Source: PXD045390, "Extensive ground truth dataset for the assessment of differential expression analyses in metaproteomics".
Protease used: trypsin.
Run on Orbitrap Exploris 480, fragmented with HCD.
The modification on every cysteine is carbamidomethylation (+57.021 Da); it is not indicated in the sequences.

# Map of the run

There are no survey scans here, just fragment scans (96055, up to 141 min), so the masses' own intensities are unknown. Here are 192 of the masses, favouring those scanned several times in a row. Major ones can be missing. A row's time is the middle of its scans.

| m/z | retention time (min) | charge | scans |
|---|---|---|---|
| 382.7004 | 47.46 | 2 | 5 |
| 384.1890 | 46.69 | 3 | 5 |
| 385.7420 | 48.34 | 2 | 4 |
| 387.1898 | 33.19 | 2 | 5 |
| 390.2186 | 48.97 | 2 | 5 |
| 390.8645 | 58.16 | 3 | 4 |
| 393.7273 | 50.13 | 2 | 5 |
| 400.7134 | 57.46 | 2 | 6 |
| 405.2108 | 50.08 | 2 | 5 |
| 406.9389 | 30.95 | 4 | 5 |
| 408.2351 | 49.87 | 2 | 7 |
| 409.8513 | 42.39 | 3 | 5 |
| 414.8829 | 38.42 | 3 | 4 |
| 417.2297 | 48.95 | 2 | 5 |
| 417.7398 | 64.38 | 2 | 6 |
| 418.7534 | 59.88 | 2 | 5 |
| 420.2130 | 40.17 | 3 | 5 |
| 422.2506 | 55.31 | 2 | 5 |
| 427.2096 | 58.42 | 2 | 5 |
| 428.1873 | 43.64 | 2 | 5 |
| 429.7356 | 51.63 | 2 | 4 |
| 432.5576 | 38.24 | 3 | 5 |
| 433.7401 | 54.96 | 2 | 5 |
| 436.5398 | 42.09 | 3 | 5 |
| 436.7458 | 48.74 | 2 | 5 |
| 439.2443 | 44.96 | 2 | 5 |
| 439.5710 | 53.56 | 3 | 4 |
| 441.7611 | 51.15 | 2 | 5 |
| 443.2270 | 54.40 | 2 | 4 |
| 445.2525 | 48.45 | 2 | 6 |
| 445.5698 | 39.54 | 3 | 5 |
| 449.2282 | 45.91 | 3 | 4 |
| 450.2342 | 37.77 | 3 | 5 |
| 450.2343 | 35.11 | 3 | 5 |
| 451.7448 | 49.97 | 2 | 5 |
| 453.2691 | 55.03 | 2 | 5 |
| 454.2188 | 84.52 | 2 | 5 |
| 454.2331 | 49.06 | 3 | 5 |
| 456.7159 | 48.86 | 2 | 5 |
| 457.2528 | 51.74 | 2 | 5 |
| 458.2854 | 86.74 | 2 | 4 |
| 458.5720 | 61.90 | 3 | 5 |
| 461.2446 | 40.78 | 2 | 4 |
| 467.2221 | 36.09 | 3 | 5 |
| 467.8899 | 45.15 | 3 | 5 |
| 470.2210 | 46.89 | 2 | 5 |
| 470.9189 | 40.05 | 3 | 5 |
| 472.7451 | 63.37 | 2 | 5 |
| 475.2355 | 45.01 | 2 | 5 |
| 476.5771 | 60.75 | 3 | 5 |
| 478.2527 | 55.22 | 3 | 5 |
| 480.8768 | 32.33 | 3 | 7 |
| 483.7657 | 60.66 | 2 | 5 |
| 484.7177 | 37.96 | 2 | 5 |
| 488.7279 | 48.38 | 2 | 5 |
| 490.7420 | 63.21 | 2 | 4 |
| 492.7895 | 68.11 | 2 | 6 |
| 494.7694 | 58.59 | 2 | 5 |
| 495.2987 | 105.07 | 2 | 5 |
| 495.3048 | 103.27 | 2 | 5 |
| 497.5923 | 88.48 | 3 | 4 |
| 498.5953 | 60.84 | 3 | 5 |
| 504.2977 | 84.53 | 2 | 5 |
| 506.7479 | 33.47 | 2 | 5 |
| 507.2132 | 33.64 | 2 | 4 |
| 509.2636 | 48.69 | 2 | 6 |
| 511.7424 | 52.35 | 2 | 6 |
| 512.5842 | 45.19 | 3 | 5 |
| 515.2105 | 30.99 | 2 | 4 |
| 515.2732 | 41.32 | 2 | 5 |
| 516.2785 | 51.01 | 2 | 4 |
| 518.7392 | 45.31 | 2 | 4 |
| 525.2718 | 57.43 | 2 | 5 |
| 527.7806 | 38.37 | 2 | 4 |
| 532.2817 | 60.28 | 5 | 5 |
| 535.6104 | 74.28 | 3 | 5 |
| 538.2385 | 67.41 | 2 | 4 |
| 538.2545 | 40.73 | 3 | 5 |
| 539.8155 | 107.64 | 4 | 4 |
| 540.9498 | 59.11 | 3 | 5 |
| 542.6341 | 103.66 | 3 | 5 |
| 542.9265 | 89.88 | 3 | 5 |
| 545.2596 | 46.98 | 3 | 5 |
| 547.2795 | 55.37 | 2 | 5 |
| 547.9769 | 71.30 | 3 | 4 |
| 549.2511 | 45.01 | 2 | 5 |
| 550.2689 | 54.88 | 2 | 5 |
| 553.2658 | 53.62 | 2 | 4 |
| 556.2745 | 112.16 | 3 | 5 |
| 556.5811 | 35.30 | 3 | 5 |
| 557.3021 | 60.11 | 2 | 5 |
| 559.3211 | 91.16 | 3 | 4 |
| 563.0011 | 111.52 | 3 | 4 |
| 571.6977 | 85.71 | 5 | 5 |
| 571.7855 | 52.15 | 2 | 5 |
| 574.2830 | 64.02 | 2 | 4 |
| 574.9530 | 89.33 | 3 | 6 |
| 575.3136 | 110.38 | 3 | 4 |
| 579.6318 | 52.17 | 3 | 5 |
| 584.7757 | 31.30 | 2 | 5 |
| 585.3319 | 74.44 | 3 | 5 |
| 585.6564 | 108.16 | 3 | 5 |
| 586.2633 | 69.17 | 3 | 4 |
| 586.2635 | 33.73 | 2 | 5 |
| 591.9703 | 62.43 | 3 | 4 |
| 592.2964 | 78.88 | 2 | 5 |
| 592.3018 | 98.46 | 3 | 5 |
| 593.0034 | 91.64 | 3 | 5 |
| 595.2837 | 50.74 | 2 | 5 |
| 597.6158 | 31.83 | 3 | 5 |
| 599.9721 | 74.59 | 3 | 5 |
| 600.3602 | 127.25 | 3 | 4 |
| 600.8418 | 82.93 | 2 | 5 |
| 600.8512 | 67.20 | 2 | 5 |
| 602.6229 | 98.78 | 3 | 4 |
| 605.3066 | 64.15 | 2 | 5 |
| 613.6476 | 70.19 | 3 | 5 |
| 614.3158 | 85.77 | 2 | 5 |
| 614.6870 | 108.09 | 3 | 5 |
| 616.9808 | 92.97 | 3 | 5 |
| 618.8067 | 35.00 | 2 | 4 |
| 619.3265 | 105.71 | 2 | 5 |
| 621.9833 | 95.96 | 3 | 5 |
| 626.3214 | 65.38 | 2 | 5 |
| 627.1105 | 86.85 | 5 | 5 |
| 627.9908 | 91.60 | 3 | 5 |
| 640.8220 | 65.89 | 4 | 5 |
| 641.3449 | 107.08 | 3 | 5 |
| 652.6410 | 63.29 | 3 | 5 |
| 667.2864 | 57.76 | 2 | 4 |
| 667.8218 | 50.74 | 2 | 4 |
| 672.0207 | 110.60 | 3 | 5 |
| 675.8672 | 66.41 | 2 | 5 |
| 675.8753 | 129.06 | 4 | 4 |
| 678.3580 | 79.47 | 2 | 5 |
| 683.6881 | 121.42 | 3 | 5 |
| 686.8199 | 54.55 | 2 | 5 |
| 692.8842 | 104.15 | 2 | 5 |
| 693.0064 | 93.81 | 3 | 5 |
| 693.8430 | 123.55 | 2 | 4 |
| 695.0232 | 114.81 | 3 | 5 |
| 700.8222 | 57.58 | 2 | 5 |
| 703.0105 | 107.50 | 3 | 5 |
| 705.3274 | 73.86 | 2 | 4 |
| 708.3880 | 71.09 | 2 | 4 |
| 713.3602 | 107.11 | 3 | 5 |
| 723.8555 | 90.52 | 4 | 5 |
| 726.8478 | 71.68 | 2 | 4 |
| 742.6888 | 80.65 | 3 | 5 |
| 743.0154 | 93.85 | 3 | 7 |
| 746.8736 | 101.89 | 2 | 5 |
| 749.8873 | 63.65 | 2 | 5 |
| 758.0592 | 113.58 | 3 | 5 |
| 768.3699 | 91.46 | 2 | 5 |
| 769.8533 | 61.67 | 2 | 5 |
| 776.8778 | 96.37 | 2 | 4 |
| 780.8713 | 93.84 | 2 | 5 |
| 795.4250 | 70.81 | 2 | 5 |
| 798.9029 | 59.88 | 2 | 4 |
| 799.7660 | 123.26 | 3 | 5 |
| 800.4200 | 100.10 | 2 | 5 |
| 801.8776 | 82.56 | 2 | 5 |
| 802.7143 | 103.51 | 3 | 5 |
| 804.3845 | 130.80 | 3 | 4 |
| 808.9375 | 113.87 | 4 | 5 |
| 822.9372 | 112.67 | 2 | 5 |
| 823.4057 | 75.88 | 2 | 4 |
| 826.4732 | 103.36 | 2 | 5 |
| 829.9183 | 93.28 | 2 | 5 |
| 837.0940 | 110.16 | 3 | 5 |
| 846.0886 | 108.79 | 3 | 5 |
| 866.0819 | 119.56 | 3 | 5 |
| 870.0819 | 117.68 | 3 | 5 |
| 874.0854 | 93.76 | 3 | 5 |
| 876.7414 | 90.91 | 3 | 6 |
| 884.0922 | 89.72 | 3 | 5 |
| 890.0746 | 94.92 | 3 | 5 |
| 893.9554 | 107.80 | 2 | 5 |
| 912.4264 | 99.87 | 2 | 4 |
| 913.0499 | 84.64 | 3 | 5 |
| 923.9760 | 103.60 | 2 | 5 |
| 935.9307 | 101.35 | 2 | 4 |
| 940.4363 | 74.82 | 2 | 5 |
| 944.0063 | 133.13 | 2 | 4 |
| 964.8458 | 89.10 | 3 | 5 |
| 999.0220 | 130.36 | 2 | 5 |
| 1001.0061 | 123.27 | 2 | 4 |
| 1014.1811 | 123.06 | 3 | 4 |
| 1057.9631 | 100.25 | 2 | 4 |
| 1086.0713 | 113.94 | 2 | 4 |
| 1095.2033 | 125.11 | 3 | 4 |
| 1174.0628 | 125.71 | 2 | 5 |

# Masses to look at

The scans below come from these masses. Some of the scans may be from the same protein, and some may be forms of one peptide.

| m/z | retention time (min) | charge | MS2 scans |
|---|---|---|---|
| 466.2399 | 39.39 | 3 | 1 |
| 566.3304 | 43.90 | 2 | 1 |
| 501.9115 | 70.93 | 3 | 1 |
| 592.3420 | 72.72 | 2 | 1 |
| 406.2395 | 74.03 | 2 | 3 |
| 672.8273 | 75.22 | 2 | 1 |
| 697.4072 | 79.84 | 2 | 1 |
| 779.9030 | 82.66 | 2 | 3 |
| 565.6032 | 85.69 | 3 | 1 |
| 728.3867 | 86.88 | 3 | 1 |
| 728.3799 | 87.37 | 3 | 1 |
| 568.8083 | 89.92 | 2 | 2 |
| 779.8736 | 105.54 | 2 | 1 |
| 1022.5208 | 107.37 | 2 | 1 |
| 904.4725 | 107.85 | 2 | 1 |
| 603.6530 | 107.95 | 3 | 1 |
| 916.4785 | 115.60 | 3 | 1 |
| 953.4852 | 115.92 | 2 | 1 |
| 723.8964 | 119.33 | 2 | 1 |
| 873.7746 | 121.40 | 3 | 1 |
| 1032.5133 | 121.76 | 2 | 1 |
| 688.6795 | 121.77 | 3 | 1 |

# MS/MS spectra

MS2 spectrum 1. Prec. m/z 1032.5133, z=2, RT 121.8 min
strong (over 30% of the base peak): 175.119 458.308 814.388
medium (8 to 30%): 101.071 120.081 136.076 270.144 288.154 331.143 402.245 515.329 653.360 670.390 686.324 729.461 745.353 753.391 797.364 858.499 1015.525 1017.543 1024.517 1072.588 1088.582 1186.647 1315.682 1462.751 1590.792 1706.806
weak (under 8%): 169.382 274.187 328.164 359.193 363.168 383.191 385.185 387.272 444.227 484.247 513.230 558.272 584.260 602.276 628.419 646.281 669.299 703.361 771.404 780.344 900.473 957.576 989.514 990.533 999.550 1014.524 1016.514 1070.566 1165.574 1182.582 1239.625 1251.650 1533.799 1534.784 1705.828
Ranking: {"SSIADGAFENDVETLLQVR": "99%"}
Interpreted peaks:
y1	175.119
y2	274.187
y3	402.245
y4	515.329
y5	628.419
y6	729.461
y7	858.499
y8	957.576
y9	1072.588
y10	1186.647
y11	1315.682
y12	1462.751
y13	1533.799
y14	1590.792
y15	1705.828
b3	288.154
b4	359.193
b7	602.276
b3-18	270.144
b6-18	513.230
b7-18	584.260
Q immonium	101.071
F immonium	120.081

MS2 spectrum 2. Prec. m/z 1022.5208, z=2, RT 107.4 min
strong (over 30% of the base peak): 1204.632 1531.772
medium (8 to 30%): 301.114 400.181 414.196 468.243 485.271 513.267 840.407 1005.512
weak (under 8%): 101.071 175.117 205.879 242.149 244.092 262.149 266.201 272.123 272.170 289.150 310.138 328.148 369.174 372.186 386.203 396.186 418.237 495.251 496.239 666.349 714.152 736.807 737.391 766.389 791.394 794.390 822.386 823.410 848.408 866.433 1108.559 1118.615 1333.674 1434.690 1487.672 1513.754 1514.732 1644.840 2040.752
Ranking: {"VGDQLPTEPQLEATFGVSR": "99%"}
Interpreted peaks:
y1	175.117
y2	262.149
y4	418.237
y6	666.349
y7	737.391
y8	866.433
y11	1204.632
y12	1333.674
y14	1531.772
y14^2	766.389
y15	1644.840
b3	272.123
b4	400.181
b5	513.267
b8	840.407
y14-18	1513.754
y14-17	1514.732
b5-18	495.251
b5-17	496.239
b8-18	822.386
a4	372.186
a5	485.271
int(QL)	242.149
int(DQ)	244.092
int(GDQ)	301.114
int(PTE-18)	310.138
int(PTE)	328.148
int(GDQL)	414.196
int(EPQL)	468.243
Q immonium	101.071

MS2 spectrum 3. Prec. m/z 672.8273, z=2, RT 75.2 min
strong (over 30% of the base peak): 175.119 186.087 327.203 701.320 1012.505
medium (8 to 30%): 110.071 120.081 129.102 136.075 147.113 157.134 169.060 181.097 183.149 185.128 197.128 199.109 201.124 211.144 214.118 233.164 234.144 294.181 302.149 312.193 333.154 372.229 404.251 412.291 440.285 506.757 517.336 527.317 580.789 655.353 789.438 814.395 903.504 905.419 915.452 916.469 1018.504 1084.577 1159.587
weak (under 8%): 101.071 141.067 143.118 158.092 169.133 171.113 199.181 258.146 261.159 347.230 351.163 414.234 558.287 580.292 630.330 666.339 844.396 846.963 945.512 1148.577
Ranking: {"GQFPTLPEANDR": "99%"}
Interpreted peaks:
y1	175.119
y6	701.320
y6^2	351.163
y8	915.452
y9	1012.505
y9^2	506.757
y10^2	580.292
b2	186.087
b3	333.154
b2-17	169.060
a2	158.092
int(PT-28)	171.113
int(PT-18)	181.097
int(LP-28)	183.149
int(PT)	199.109
int(LP)	211.144
int(PTL-18)	294.181
int(PTL)	312.193
Q immonium	101.071
F immonium	120.081

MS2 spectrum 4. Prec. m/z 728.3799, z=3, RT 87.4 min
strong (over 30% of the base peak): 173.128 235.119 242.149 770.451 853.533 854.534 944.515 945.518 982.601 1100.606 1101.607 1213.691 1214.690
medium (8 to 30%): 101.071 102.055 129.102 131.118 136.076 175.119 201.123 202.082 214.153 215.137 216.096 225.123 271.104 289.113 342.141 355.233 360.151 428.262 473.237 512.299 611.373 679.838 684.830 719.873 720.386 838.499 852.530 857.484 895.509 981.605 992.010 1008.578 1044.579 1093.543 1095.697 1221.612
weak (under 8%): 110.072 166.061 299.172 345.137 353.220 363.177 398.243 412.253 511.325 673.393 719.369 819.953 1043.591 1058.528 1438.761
Ranking: {"TVTNETVTAEELGGAVVHTVR": "90%"}
Interpreted peaks:
y1	175.119
y4	512.299
y5	611.373
y8	838.499
y9	895.509
y10	1008.578
y14	1438.761
y14^2	719.873
y16^2	819.953
y19^2	992.010
b2	201.123
a2	173.128
E immonium	102.055
H immonium	110.072
Probably co-isolated: LQLGVSSPSVQALR [z=2] - b2 242.149, b3 355.233, b4 412.253, b5 511.325, y6 673.393, y7 770.451, y8 857.484, y9 944.515, y11 1100.606, y12 1213.691

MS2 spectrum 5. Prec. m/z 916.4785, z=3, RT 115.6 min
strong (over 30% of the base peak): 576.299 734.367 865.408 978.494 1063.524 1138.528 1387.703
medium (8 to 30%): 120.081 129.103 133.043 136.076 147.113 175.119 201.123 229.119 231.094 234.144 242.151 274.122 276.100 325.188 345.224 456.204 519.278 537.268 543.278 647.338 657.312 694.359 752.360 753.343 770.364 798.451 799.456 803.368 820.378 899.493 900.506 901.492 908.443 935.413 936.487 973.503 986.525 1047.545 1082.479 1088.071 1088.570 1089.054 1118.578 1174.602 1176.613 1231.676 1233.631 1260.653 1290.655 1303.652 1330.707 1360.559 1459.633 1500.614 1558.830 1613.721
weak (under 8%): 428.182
Ranking: {"VEGSTVGFVANQPMVLAGVLDSDASRK": "90%"}
Interpreted peaks:
y1	147.113
y10	1047.545
y11	1118.578
y12	1231.676
y15	1558.830
y18^2	936.487
y21^2	1088.071
b2	229.119
y1-18	129.103
y9-17	973.503
a2	201.123
F immonium	120.081
y21^2 M+1	1088.570
Probably co-isolated: TETNPGGLPMEVFDGIR [z=2] - y1 175.119, y3 345.224, y9 1063.524, y10 1176.613, y11 1233.631, y12 1290.655, y13 1387.703

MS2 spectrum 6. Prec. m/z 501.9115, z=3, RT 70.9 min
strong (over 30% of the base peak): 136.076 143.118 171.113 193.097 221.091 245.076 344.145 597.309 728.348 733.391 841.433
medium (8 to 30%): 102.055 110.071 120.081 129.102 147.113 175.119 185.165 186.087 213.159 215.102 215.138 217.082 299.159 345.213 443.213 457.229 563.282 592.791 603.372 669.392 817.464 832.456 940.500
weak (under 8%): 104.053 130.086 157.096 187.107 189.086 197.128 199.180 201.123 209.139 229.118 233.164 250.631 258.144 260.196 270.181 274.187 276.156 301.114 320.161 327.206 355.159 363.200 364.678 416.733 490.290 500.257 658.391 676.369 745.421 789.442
Ranking: {"GYVDEVIMPHSTR": "99%"}
Interpreted peaks:
y1	175.119
y3	363.200
y4	500.257
y4^2	250.631
y5	597.309
y5^2	299.159
y6	728.348
y6^2	364.678
y7	841.433
y8	940.500
y10^2	592.791
b2	221.091
b3	320.161
a2	193.097
int(VI-28)	185.165
int(VD-28)	187.107
int(ST)	189.086
int(EV-28)	201.123
int(VI)	213.159
int(VD)	215.102
int(DE-28)	217.082
int(EV)	229.118
int(DE)	245.076
int(VDE)	344.145
int(VDEV)	443.213
int(DEVI)	457.229
E immonium	102.055
M immonium	104.053
H immonium	110.071
Y immonium	136.076

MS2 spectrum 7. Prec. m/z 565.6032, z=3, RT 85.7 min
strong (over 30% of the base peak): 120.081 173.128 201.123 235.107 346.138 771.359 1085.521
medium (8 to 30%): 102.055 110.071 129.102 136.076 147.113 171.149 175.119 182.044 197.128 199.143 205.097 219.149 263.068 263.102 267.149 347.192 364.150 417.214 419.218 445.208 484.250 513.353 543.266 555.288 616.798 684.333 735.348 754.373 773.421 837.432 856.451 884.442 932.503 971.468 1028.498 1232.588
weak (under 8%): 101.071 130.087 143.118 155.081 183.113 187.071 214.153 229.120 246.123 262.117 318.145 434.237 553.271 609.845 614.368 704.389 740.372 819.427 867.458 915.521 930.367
Ranking: {"DFTVFGGSLSEAHAEK": "99%"}
Interpreted peaks:
y1	147.113
y3	347.192
y4	484.250
y5	555.288
y6	684.333
y7	771.359
y8	884.442
y10	1028.498
y11	1085.521
y11^2	543.266
y12	1232.588
y12^2	616.798
b2	263.102
b3	364.150
y1-18	129.102
y1-17	130.087
b3-18	346.138
b4-18	445.208
a2	235.107
int(TV-28)	173.128
int(TV-18)	183.113
int(TV)	201.123
int(FG)	205.097
int(FGG)	262.117
E immonium	102.055
H immonium	110.071
F immonium	120.081

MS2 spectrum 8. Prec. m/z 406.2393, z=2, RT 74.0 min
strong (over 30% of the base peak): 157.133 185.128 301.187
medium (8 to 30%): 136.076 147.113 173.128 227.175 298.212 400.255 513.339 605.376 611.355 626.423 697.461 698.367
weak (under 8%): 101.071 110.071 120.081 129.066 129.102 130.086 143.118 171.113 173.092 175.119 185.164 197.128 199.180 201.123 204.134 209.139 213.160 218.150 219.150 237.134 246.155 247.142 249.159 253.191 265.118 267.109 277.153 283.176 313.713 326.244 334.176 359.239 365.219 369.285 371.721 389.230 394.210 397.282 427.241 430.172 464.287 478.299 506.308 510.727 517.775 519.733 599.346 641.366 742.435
Ranking: {"TVFVFAK": "50%", "IGYLFAK": "40%"}
More than one peptide fits the precursor and some of the fragments.
Interpreted peaks (top candidate):
y1	147.113
y2	218.150
y3	365.219
y4	464.287
y5	611.355
b2	201.123
y1-18	129.102
y1-17	130.086
a2	173.128
F immonium	120.081
Probably co-isolated: IAILVPGK [z=2] - b2 185.128, y2 204.134, b3 298.212, y3 301.187, y4 400.255, y5 513.339, y6 626.423, y7 697.461

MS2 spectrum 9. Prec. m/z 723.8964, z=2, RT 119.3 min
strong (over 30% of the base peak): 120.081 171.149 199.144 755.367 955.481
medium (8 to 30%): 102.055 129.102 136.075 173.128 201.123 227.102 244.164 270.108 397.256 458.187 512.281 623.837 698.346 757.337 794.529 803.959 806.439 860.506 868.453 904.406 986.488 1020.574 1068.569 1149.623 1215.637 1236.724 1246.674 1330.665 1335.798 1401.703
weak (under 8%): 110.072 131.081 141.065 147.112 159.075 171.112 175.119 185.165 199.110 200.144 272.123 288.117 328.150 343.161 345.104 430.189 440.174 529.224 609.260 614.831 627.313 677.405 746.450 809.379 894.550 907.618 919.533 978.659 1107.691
Ranking: {"SIPETLELLEFR": "99%"}
Interpreted peaks:
y1	175.119
y5	677.405
y6	806.439
y7	919.533
y8	1020.574
y9	1149.623
y10	1246.674
y10^2	623.837
b2	201.123
y10-18^2	614.831
a2	173.128
E immonium	102.055
F immonium	120.081
Probably co-isolated: VVLGGDDLADFISLGADDHIK [z=3] - y1 147.112, b2 199.144, y3 397.256, y4 512.281, y5 627.313, y6 698.346, y7 755.367, y8 868.453, b10 955.481, y10 1068.569, b12 1215.637, y12 1330.665, y13 1401.703

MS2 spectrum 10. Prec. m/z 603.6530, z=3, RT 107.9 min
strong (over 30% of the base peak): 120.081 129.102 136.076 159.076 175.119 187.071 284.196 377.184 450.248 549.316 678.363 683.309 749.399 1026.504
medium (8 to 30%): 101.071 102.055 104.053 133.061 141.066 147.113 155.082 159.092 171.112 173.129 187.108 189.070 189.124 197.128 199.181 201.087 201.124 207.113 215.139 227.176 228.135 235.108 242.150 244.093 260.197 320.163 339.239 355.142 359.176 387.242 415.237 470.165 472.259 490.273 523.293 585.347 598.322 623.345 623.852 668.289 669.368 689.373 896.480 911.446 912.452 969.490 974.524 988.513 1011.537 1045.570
Ranking: {"IQEGVAALGGYAEVFQR via the M+1 peak": "99%"}
Interpreted peaks:
y1	175.119
y3	450.248
y4	549.316
y5	678.363
y6	749.399
y7	912.452
y8	969.490
y9	1026.504
b2	242.150
b6	598.322
b7	669.368
b10	896.480
int(GVA)	228.135
Q immonium	101.071
E immonium	102.055
F immonium	120.081
Y immonium	136.076

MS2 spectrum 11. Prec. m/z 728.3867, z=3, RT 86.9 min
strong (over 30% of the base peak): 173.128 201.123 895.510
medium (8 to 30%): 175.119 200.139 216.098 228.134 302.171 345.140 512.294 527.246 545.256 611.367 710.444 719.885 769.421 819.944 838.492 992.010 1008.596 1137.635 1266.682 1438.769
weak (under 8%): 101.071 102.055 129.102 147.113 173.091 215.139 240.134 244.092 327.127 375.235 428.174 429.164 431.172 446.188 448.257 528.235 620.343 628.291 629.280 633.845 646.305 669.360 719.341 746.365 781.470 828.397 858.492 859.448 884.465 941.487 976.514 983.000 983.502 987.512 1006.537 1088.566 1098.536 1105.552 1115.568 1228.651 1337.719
The same precursor as scan 4 and at about the same time. Shared peaks include scan 4's y5, y8, y9, y10, y14, y14^2, y16^2 and y19^2.
Ranking: {"TVTNETVTAEELGGAVVHTVR": "90%"}
Interpreted peaks:
y1	175.119
y3	375.235
y4	512.294
y5	611.367
y7	781.470
y8	838.492
y9	895.510
y9^2	448.257
y10	1008.596
y11	1137.635
y12	1266.682
y12^2	633.845
y13	1337.719
y13^2	669.360
y14	1438.769
y14^2	719.885
y15^2	769.421
y16^2	819.944
y17^2	884.465
y18^2	941.487
y19^2	992.010
b2	201.123
b3	302.171
b5	545.256
b6	646.305
y19-18^2	983.000
y19-17^2	983.502
b5-18	527.246
b5-17	528.235
b6-18	628.291
b6-17	629.280
a2	173.128
int(TA)	173.091
int(TN)	216.098
int(LGG)	228.134
int(NE)	244.092
int(TNE-18)	327.127
int(TNE)	345.140
int(TNET)	446.188
E immonium	102.055

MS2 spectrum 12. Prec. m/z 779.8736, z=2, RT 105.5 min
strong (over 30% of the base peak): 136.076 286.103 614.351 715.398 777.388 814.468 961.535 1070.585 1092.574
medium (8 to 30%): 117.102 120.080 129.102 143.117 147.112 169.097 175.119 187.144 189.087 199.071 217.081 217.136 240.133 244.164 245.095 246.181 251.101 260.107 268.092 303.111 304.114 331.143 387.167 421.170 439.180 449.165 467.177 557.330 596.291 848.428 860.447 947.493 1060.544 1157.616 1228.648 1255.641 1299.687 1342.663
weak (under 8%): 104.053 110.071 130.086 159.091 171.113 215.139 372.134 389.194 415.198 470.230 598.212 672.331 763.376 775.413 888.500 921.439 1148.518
Ranking: {"DTSYMFVTGPDVVK": "99%"}
Interpreted peaks:
y1	147.112
y2	246.181
y5	557.330
y6	614.351
y7	715.398
y8	814.468
y9	961.535
y10	1092.574
y11	1255.641
y12	1342.663
b2	217.081
b3	304.114
b4	467.177
b5	598.212
y1-18	129.102
y1-17	130.086
b2-18	199.071
b3-18	286.103
b4-18	449.165
a2	189.087
a4	439.180
int(SY)	251.101
M immonium	104.053
F immonium	120.080
Y immonium	136.076
Probably co-isolated: EKWDLPTDYPM[Oxidation]VAPAYAEAR [z=3] - y1 175.119, b5 672.331, y7 777.388, y8 848.428, y9 947.493, b9 1148.518

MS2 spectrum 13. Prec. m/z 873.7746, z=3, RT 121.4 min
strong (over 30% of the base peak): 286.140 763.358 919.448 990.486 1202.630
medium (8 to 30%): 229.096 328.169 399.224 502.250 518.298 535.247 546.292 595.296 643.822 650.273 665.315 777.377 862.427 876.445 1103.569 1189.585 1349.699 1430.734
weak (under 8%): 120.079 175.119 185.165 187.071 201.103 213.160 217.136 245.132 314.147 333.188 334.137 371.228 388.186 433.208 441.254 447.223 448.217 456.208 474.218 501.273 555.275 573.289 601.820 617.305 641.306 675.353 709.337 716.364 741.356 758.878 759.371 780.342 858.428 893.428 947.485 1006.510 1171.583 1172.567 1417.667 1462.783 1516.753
Relative to scan 5, this peptide measures about 128.11 Da lighter. Moved by the same mass: that scan's y10 to 919.448 (y9 here), y11 to 990.486 (y10 here), y12 to 1103.569 (y11 here), y15 to 1430.734 (y14 here).
Ranking: {"VEGSTVGFVANQPMVLAGVLDSDASR": "99%"}
Interpreted peaks:
y1	175.119
y3	333.188
y4	448.217
y5	535.247
y6	650.273
y7	763.358
y8	862.427
y9	919.448
y10	990.486
y11	1103.569
y12	1202.630
y12^2	601.820
y14	1430.734
b3	286.140
b5	474.218
b6	573.289
b8	777.377
b9	876.445
b10	947.485
b12	1189.585
b14	1417.667
b15	1516.753
b5-18	456.208
b6-18	555.275
b8-18	759.371
b9-18	858.428
b12-18	1171.583
b12-17	1172.567
int(VL-28)	185.165
int(VL)	213.160
int(ANQ)	314.147
int(PMV)	328.169
int(PMVL)	441.254
F immonium	120.079
Probably co-isolated: GEVLFPVLIDYPEEK [z=2] - b2 187.071, b4 399.224, y4 502.250, b5 546.292, y5 665.315, y6 780.342, y7 893.428, y8 1006.510, y11 1349.699, y12 1462.783

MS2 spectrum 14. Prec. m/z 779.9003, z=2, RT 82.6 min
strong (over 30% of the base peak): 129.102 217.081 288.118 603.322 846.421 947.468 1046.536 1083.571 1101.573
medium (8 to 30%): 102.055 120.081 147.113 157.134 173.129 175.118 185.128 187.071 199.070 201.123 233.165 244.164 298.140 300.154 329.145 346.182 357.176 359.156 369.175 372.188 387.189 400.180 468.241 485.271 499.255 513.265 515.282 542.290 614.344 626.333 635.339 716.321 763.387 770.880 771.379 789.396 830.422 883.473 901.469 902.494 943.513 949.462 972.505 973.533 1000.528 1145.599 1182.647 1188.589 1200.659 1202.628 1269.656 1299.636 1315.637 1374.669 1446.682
Ranking: {"IAGDGVVTGWGTVNGR": "99%"}
Interpreted peaks:
y1	175.118
y3	346.182
y6	603.322
y7	789.396
y8	846.421
y9	947.468
y10	1046.536
y11	1145.599
y12	1202.628
y14	1374.669
b2	185.128
b4	357.176
b6	513.265
y13-18	1299.636
a2	157.134
a6	485.271
precursor-17^2	771.379
int(GDGV)	329.145
int(GTVN)	372.188

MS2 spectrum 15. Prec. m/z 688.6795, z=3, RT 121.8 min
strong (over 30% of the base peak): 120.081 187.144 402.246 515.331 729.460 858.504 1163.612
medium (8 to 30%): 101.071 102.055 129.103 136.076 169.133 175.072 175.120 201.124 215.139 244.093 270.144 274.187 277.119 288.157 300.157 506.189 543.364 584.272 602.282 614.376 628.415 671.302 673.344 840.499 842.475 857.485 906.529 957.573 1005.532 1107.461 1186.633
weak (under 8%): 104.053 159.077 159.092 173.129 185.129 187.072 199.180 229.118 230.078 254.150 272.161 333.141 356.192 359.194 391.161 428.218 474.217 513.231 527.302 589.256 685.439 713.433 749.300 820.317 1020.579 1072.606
The same neutral mass as scan 1, at another charge and at about the same time. The peaks in common include scan 1's y3, y4, y5, y6, y7, y8, y9 and y10.
Ranking: {"SSIADGAFENDVETLLQVR": "99%"}
Interpreted peaks:
y1	175.120
y2	274.187
y3	402.246
y4	515.331
y5	628.415
y6	729.460
y7	858.504
y8	957.573
y9	1072.606
y10	1186.633
b2	175.072
b3	288.157
b4	359.194
b5	474.217
b7	602.282
b11	1107.461
y7-18	840.499
b3-18	270.144
b6-18	513.231
b7-18	584.272
int(AD-28)	159.077
int(SI-28)	173.129
int(IA)	185.129
int(AD)	187.072
int(TL-28)	187.144
int(SI)	201.124
int(TL)	215.139
int(VE)	229.118
int(ND)	230.078
int(EN)	244.093
int(SIA-18)	254.150
int(SIA)	272.161
int(FE)	277.119
int(IAD)	300.157
int(FEN)	391.161
int(FEND)	506.189
Q immonium	101.071
E immonium	102.055
F immonium	120.081

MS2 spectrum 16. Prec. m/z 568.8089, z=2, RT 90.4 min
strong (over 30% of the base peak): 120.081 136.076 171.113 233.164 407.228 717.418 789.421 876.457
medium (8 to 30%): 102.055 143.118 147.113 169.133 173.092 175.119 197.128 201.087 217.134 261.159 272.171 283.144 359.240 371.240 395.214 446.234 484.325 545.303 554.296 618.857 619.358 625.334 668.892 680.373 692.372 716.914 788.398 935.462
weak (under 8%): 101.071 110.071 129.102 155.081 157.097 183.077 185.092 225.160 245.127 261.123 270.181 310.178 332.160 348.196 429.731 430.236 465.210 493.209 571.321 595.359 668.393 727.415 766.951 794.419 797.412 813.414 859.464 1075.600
Ranking: {"FLSPFVAAER": "99%"}
Interpreted peaks:
y1	175.119
y4	446.234
y5	545.303
y6	692.372
y7	789.421
y7^2	395.214
y8	876.457
b2	261.159
y8-18^2	429.731
a2	233.164
int(SPF)	332.160
E immonium	102.055
F immonium	120.081
Probably co-isolated: EAFYAFPYK [z=2] - y1 147.113, b2 201.087, y2 310.178, y3 407.228, y4 554.296, y5 625.334, y6 788.398, y7 935.462

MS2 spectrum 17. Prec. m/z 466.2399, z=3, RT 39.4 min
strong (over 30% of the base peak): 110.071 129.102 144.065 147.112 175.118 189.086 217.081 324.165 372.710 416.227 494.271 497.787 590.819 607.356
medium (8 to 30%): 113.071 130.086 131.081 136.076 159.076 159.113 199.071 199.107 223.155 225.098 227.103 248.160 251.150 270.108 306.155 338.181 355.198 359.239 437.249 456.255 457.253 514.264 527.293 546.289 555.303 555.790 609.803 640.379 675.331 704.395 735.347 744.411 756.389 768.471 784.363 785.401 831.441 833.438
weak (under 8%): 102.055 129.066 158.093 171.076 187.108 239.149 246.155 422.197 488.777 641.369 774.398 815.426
Ranking: {"DTADPEKIAAHTK": "99%"}
Interpreted peaks:
y1	147.112
y2	248.160
y4	456.255
y5	527.293
y6	640.379
y7	768.471
y9^2	497.787
y10^2	555.303
y11^2	590.819
b2	217.081
y1-18	129.102
y1-17	130.086
y9-18^2	488.777
b2-18	199.071
b3-18	270.108
a2	189.086
int(PEK)	355.198
E immonium	102.055
H immonium	110.071
Probably co-isolated: VSHIGVYR [z=2] - y1 175.118, b2 187.108, b3 324.165, y2 338.181, b4 437.249, b5 494.271, y5 607.356, y6 744.411, y7 831.441

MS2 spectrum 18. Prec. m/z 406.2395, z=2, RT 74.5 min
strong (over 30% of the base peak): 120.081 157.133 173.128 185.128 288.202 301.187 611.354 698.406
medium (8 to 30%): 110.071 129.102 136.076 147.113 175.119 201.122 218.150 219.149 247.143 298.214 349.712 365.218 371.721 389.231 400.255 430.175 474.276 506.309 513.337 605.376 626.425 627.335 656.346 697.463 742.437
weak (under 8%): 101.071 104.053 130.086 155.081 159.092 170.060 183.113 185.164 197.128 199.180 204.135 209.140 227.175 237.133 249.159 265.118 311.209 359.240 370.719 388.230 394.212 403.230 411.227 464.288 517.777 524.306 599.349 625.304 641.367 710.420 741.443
Ranking: {"TVFVFAK": "99%"}
Interpreted peaks:
y1	147.113
y2	218.150
y3	365.218
y4	464.288
y5	611.354
y6	710.420
b2	201.122
y1-18	129.102
y1-17	130.086
b2-18	183.113
a2	173.128
int(FVF)	394.212
F immonium	120.081
Probably co-isolated: IAILVPGK [z=2] - b2 185.128, y2 204.135, b3 298.214, y3 301.187, y4 400.255, y5 513.337, y6 626.425, y7 697.463

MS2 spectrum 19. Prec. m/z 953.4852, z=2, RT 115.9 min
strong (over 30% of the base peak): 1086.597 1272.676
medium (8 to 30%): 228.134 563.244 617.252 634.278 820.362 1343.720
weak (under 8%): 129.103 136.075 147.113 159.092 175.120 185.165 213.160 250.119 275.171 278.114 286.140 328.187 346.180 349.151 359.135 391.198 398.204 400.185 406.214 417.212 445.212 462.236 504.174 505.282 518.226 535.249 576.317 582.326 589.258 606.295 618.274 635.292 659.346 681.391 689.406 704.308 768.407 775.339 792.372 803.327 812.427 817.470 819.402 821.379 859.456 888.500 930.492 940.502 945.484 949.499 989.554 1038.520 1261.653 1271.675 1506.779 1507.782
Ranking: {"GDLNYAWPTAQIAVMGAK": "99%"}
Interpreted peaks:
y1	147.113
y3	275.171
y4	406.214
y5	505.282
y6	576.317
y7	689.406
y8	817.470
y9	888.500
y10	989.554
y11	1086.597
y12	1272.676
y13	1343.720
y14	1506.779
b3	286.140
b4	400.185
b5	563.244
b6	634.278
b7	820.362
y1-18	129.103
b6-17	617.252
b7-17	803.327
a5	535.249
a7	792.372
int(LN)	228.134
int(NY-28)	250.119
int(NY)	278.114
int(NYA)	349.151
int(LNY)	391.198
int(PTAQ)	398.204
int(LNYA)	462.236
int(PTAQIA)	582.326
Y immonium	136.075
W immonium	159.092
y14 M+1	1507.782

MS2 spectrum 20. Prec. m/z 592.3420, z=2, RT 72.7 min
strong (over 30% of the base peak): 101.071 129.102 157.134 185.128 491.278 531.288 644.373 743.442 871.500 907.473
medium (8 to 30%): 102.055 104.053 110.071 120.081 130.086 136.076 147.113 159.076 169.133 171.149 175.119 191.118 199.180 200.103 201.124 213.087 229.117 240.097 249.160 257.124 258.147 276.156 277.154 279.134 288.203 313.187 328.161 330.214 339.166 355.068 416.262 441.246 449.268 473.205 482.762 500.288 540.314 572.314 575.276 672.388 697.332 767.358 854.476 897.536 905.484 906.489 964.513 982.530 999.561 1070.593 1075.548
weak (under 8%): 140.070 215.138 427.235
Ranking: {"LAQQVIDQLR": "99%"}
Interpreted peaks:
y1	175.119
y2	288.203
y3	416.262
y4	531.288
y5	644.373
y6	743.442
y7	871.500
y8	999.561
y9	1070.593
b2	185.128
b3	313.187
b4	441.246
b5	540.314
y7-17	854.476
y8-17	982.530
y8-18^2	491.278
a2	157.134
int(AQ)	200.103
int(ID-28)	201.124
int(ID)	229.117
int(QQ)	257.124
int(AQQ)	328.161
Q immonium	101.071

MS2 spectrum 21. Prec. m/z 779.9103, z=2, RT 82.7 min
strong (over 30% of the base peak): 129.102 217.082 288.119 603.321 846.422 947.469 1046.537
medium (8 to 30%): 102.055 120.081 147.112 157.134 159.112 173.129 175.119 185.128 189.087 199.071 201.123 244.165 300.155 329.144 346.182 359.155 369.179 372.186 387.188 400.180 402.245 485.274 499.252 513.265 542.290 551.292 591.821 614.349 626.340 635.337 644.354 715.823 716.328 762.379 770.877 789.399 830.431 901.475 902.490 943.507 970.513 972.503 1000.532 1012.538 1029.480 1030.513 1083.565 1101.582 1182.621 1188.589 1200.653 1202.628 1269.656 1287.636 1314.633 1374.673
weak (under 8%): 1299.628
The same precursor as scan 14 and at about the same time. Recurring here: that scan's y3, y6, y7, y8, y9, y10, y12 and y14.
Ranking: {"IAGDGVVTGWGTVNGR": "90%"}
Interpreted peaks:
y1	175.119
y3	346.182
y6	603.321
y7	789.399
y8	846.422
y9	947.469
y10	1046.537
y12	1202.628
y14	1374.673
b2	185.128
b6	513.265
a2	157.134
a6	485.274
int(GDGV)	329.144
int(GTVN)	372.186

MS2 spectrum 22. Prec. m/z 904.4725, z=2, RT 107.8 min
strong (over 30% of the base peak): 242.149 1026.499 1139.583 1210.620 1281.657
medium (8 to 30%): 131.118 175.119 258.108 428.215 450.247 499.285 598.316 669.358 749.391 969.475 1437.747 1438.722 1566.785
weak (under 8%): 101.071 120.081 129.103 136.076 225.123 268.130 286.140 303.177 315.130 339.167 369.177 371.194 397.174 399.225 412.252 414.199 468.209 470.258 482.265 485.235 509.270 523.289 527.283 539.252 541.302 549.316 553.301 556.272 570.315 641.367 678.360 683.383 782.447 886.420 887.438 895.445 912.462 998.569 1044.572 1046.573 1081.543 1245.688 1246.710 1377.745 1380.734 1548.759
Ranking: {"IQEGVAALGGYAEVFQR": "99%"}
Interpreted peaks:
y1	175.119
y2	303.177
y3	450.247
y4	549.316
y5	678.360
y6	749.391
y7	912.462
y8	969.475
y8^2	485.235
y9	1026.499
y10	1139.583
y11	1210.620
y12	1281.657
y13	1380.734
y14	1437.747
y15	1566.785
b2	242.149
b3	371.194
b4	428.215
b5	527.283
b6	598.316
b7	669.358
b8	782.447
y7-17	895.445
y15-18	1548.759
b2-17	225.123
b5-18	509.270
a5	499.285
int(QE)	258.108
int(EGV-18)	268.130
int(EGV)	286.140
int(QEG)	315.130
int(QEGV)	414.199
Q immonium	101.071
F immonium	120.081
Y immonium	136.076

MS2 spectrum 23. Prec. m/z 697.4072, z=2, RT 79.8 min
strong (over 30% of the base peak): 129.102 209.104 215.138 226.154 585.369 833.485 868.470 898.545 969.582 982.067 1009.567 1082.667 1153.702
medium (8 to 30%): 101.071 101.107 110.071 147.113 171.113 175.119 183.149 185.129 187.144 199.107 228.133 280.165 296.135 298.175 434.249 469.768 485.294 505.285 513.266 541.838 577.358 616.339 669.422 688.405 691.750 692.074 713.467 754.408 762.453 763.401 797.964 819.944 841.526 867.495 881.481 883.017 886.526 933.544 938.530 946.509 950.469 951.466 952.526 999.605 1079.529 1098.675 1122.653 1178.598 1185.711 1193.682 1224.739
Ranking: {"AHSVLSLTPVEIK": "99%"}
Interpreted peaks:
y1	147.113
y8	886.526
y9	999.605
y10	1098.675
y11	1185.711
b2	209.104
b3	296.135
y1-18	129.102
precursor-18^2	688.405
K immonium	101.107
H immonium	110.071
Probably co-isolated: KPTVAAADLAAIAGQKPVITR [z=3] - y1 175.119, b2 226.154, y5 585.369, y6 713.467, b8 754.408, y7 841.526, b9 867.495, y8 898.545, b10 938.530, y9 969.582, b11 1009.567, y10 1082.667, b12 1122.653, y11 1153.702, b13 1193.682, y12 1224.739

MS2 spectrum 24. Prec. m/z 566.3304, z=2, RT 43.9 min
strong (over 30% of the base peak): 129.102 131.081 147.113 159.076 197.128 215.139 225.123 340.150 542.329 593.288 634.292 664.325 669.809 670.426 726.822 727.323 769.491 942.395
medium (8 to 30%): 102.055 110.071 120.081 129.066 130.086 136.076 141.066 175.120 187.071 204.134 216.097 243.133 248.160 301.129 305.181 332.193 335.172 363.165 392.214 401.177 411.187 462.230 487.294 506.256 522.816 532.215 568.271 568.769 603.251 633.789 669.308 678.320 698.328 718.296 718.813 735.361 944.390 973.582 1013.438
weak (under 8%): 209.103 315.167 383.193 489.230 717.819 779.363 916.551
Ranking: {"SAGFVKPIQGK": "99%"}
Interpreted peaks:
y1	147.113
y2	204.134
y3	332.193
y5	542.329
y6	670.426
y7	769.491
y9	973.582
y9^2	487.294
y10^2	522.816
b2	159.076
b3	216.097
b4	363.165
b5	462.230
y1-18	129.102
y1-17	130.086
y3-17	315.167
b2-18	141.066
a2	131.081
a4	335.172
F immonium	120.081
Probably co-isolated: ELDAMREDAASNSGTK [z=3] - b2 243.133, y2 248.160, y3 305.181, y4 392.214, y5 506.256, y6 593.288, y7 664.325, y8 735.361

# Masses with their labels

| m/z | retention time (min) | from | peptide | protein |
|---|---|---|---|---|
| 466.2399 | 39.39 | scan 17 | DTADPEKIAAHTK | pccB |
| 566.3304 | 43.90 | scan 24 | SAGFVKPIQGK | GntR family transcriptional regulator (Q1MGU1) |
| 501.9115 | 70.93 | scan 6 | GYVDEVIMPHSTR | pccB |
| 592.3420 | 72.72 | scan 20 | LAQQVIDQLR | GntR family transcriptional regulator (Q1MGU1) |
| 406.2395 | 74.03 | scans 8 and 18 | TVFVFAK | pccB |
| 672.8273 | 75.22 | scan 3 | GQFPTLPEANDR | GntR family transcriptional regulator (Q1MGU1) |
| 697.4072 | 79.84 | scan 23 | AHSVLSLTPVEIK | GntR family transcriptional regulator (Q1MGU1) |
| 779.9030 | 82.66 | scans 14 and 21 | IAGDGVVTGWGTVNGR | pccB |
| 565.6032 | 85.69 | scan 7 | DFTVFGGSLSEAHAEK | pccB |
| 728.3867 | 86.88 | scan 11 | TVTNETVTAEELGGAVVHTVR | pccB |
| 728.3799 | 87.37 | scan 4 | TVTNETVTAEELGGAVVHTVR | pccB |
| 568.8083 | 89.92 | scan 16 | FLSPFVAAER | pccB |
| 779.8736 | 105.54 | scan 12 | DTSYMFVTGPDVVK | pccB |
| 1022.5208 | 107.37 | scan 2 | VGDQLPTEPQLEATFGVSR | GntR family transcriptional regulator (Q1MGU1) |
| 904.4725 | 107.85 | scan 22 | IQEGVAALGGYAEVFQR | pccB |
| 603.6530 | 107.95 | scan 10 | IQEGVAALGGYAEVFQR via the M+1 peak | pccB |
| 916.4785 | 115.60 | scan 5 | VEGSTVGFVANQPMVLAGVLDSDASRK | pccB |
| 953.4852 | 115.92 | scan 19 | GDLNYAWPTAQIAVMGAK | pccB |
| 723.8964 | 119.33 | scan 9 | SIPETLELLEFR | GntR family transcriptional regulator (Q1MGU1) |
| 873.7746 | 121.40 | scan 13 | VEGSTVGFVANQPMVLAGVLDSDASR | pccB |
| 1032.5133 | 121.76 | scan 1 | SSIADGAFENDVETLLQVR | pccB |
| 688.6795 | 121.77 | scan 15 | SSIADGAFENDVETLLQVR | pccB |

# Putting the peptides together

- Scans 1, 4, 5, 6, 7, 10, 11, 12, 13, 14, 15, 16, 17, 18, 19, 21 and 22: 13 peptides of Propionyl-CoA carboxylase beta chain (pccB, Q1MG72, Rhizobium johnstonii). These scans cover residues 69-107, 133-149, 186-239, 314-340, 416-433, 443-455 and 461-483 of its 510 residues. Scan 8 may belong here too.
- Scans 2, 3, 9, 20, 23 and 24: 6 peptides of GntR family transcriptional regulator (RL2337, Q1MGU1, Rhizobium johnstonii). These scans cover residues 11-20, 30-48, 60-70, 79-103 and 178-189 of its 236 residues.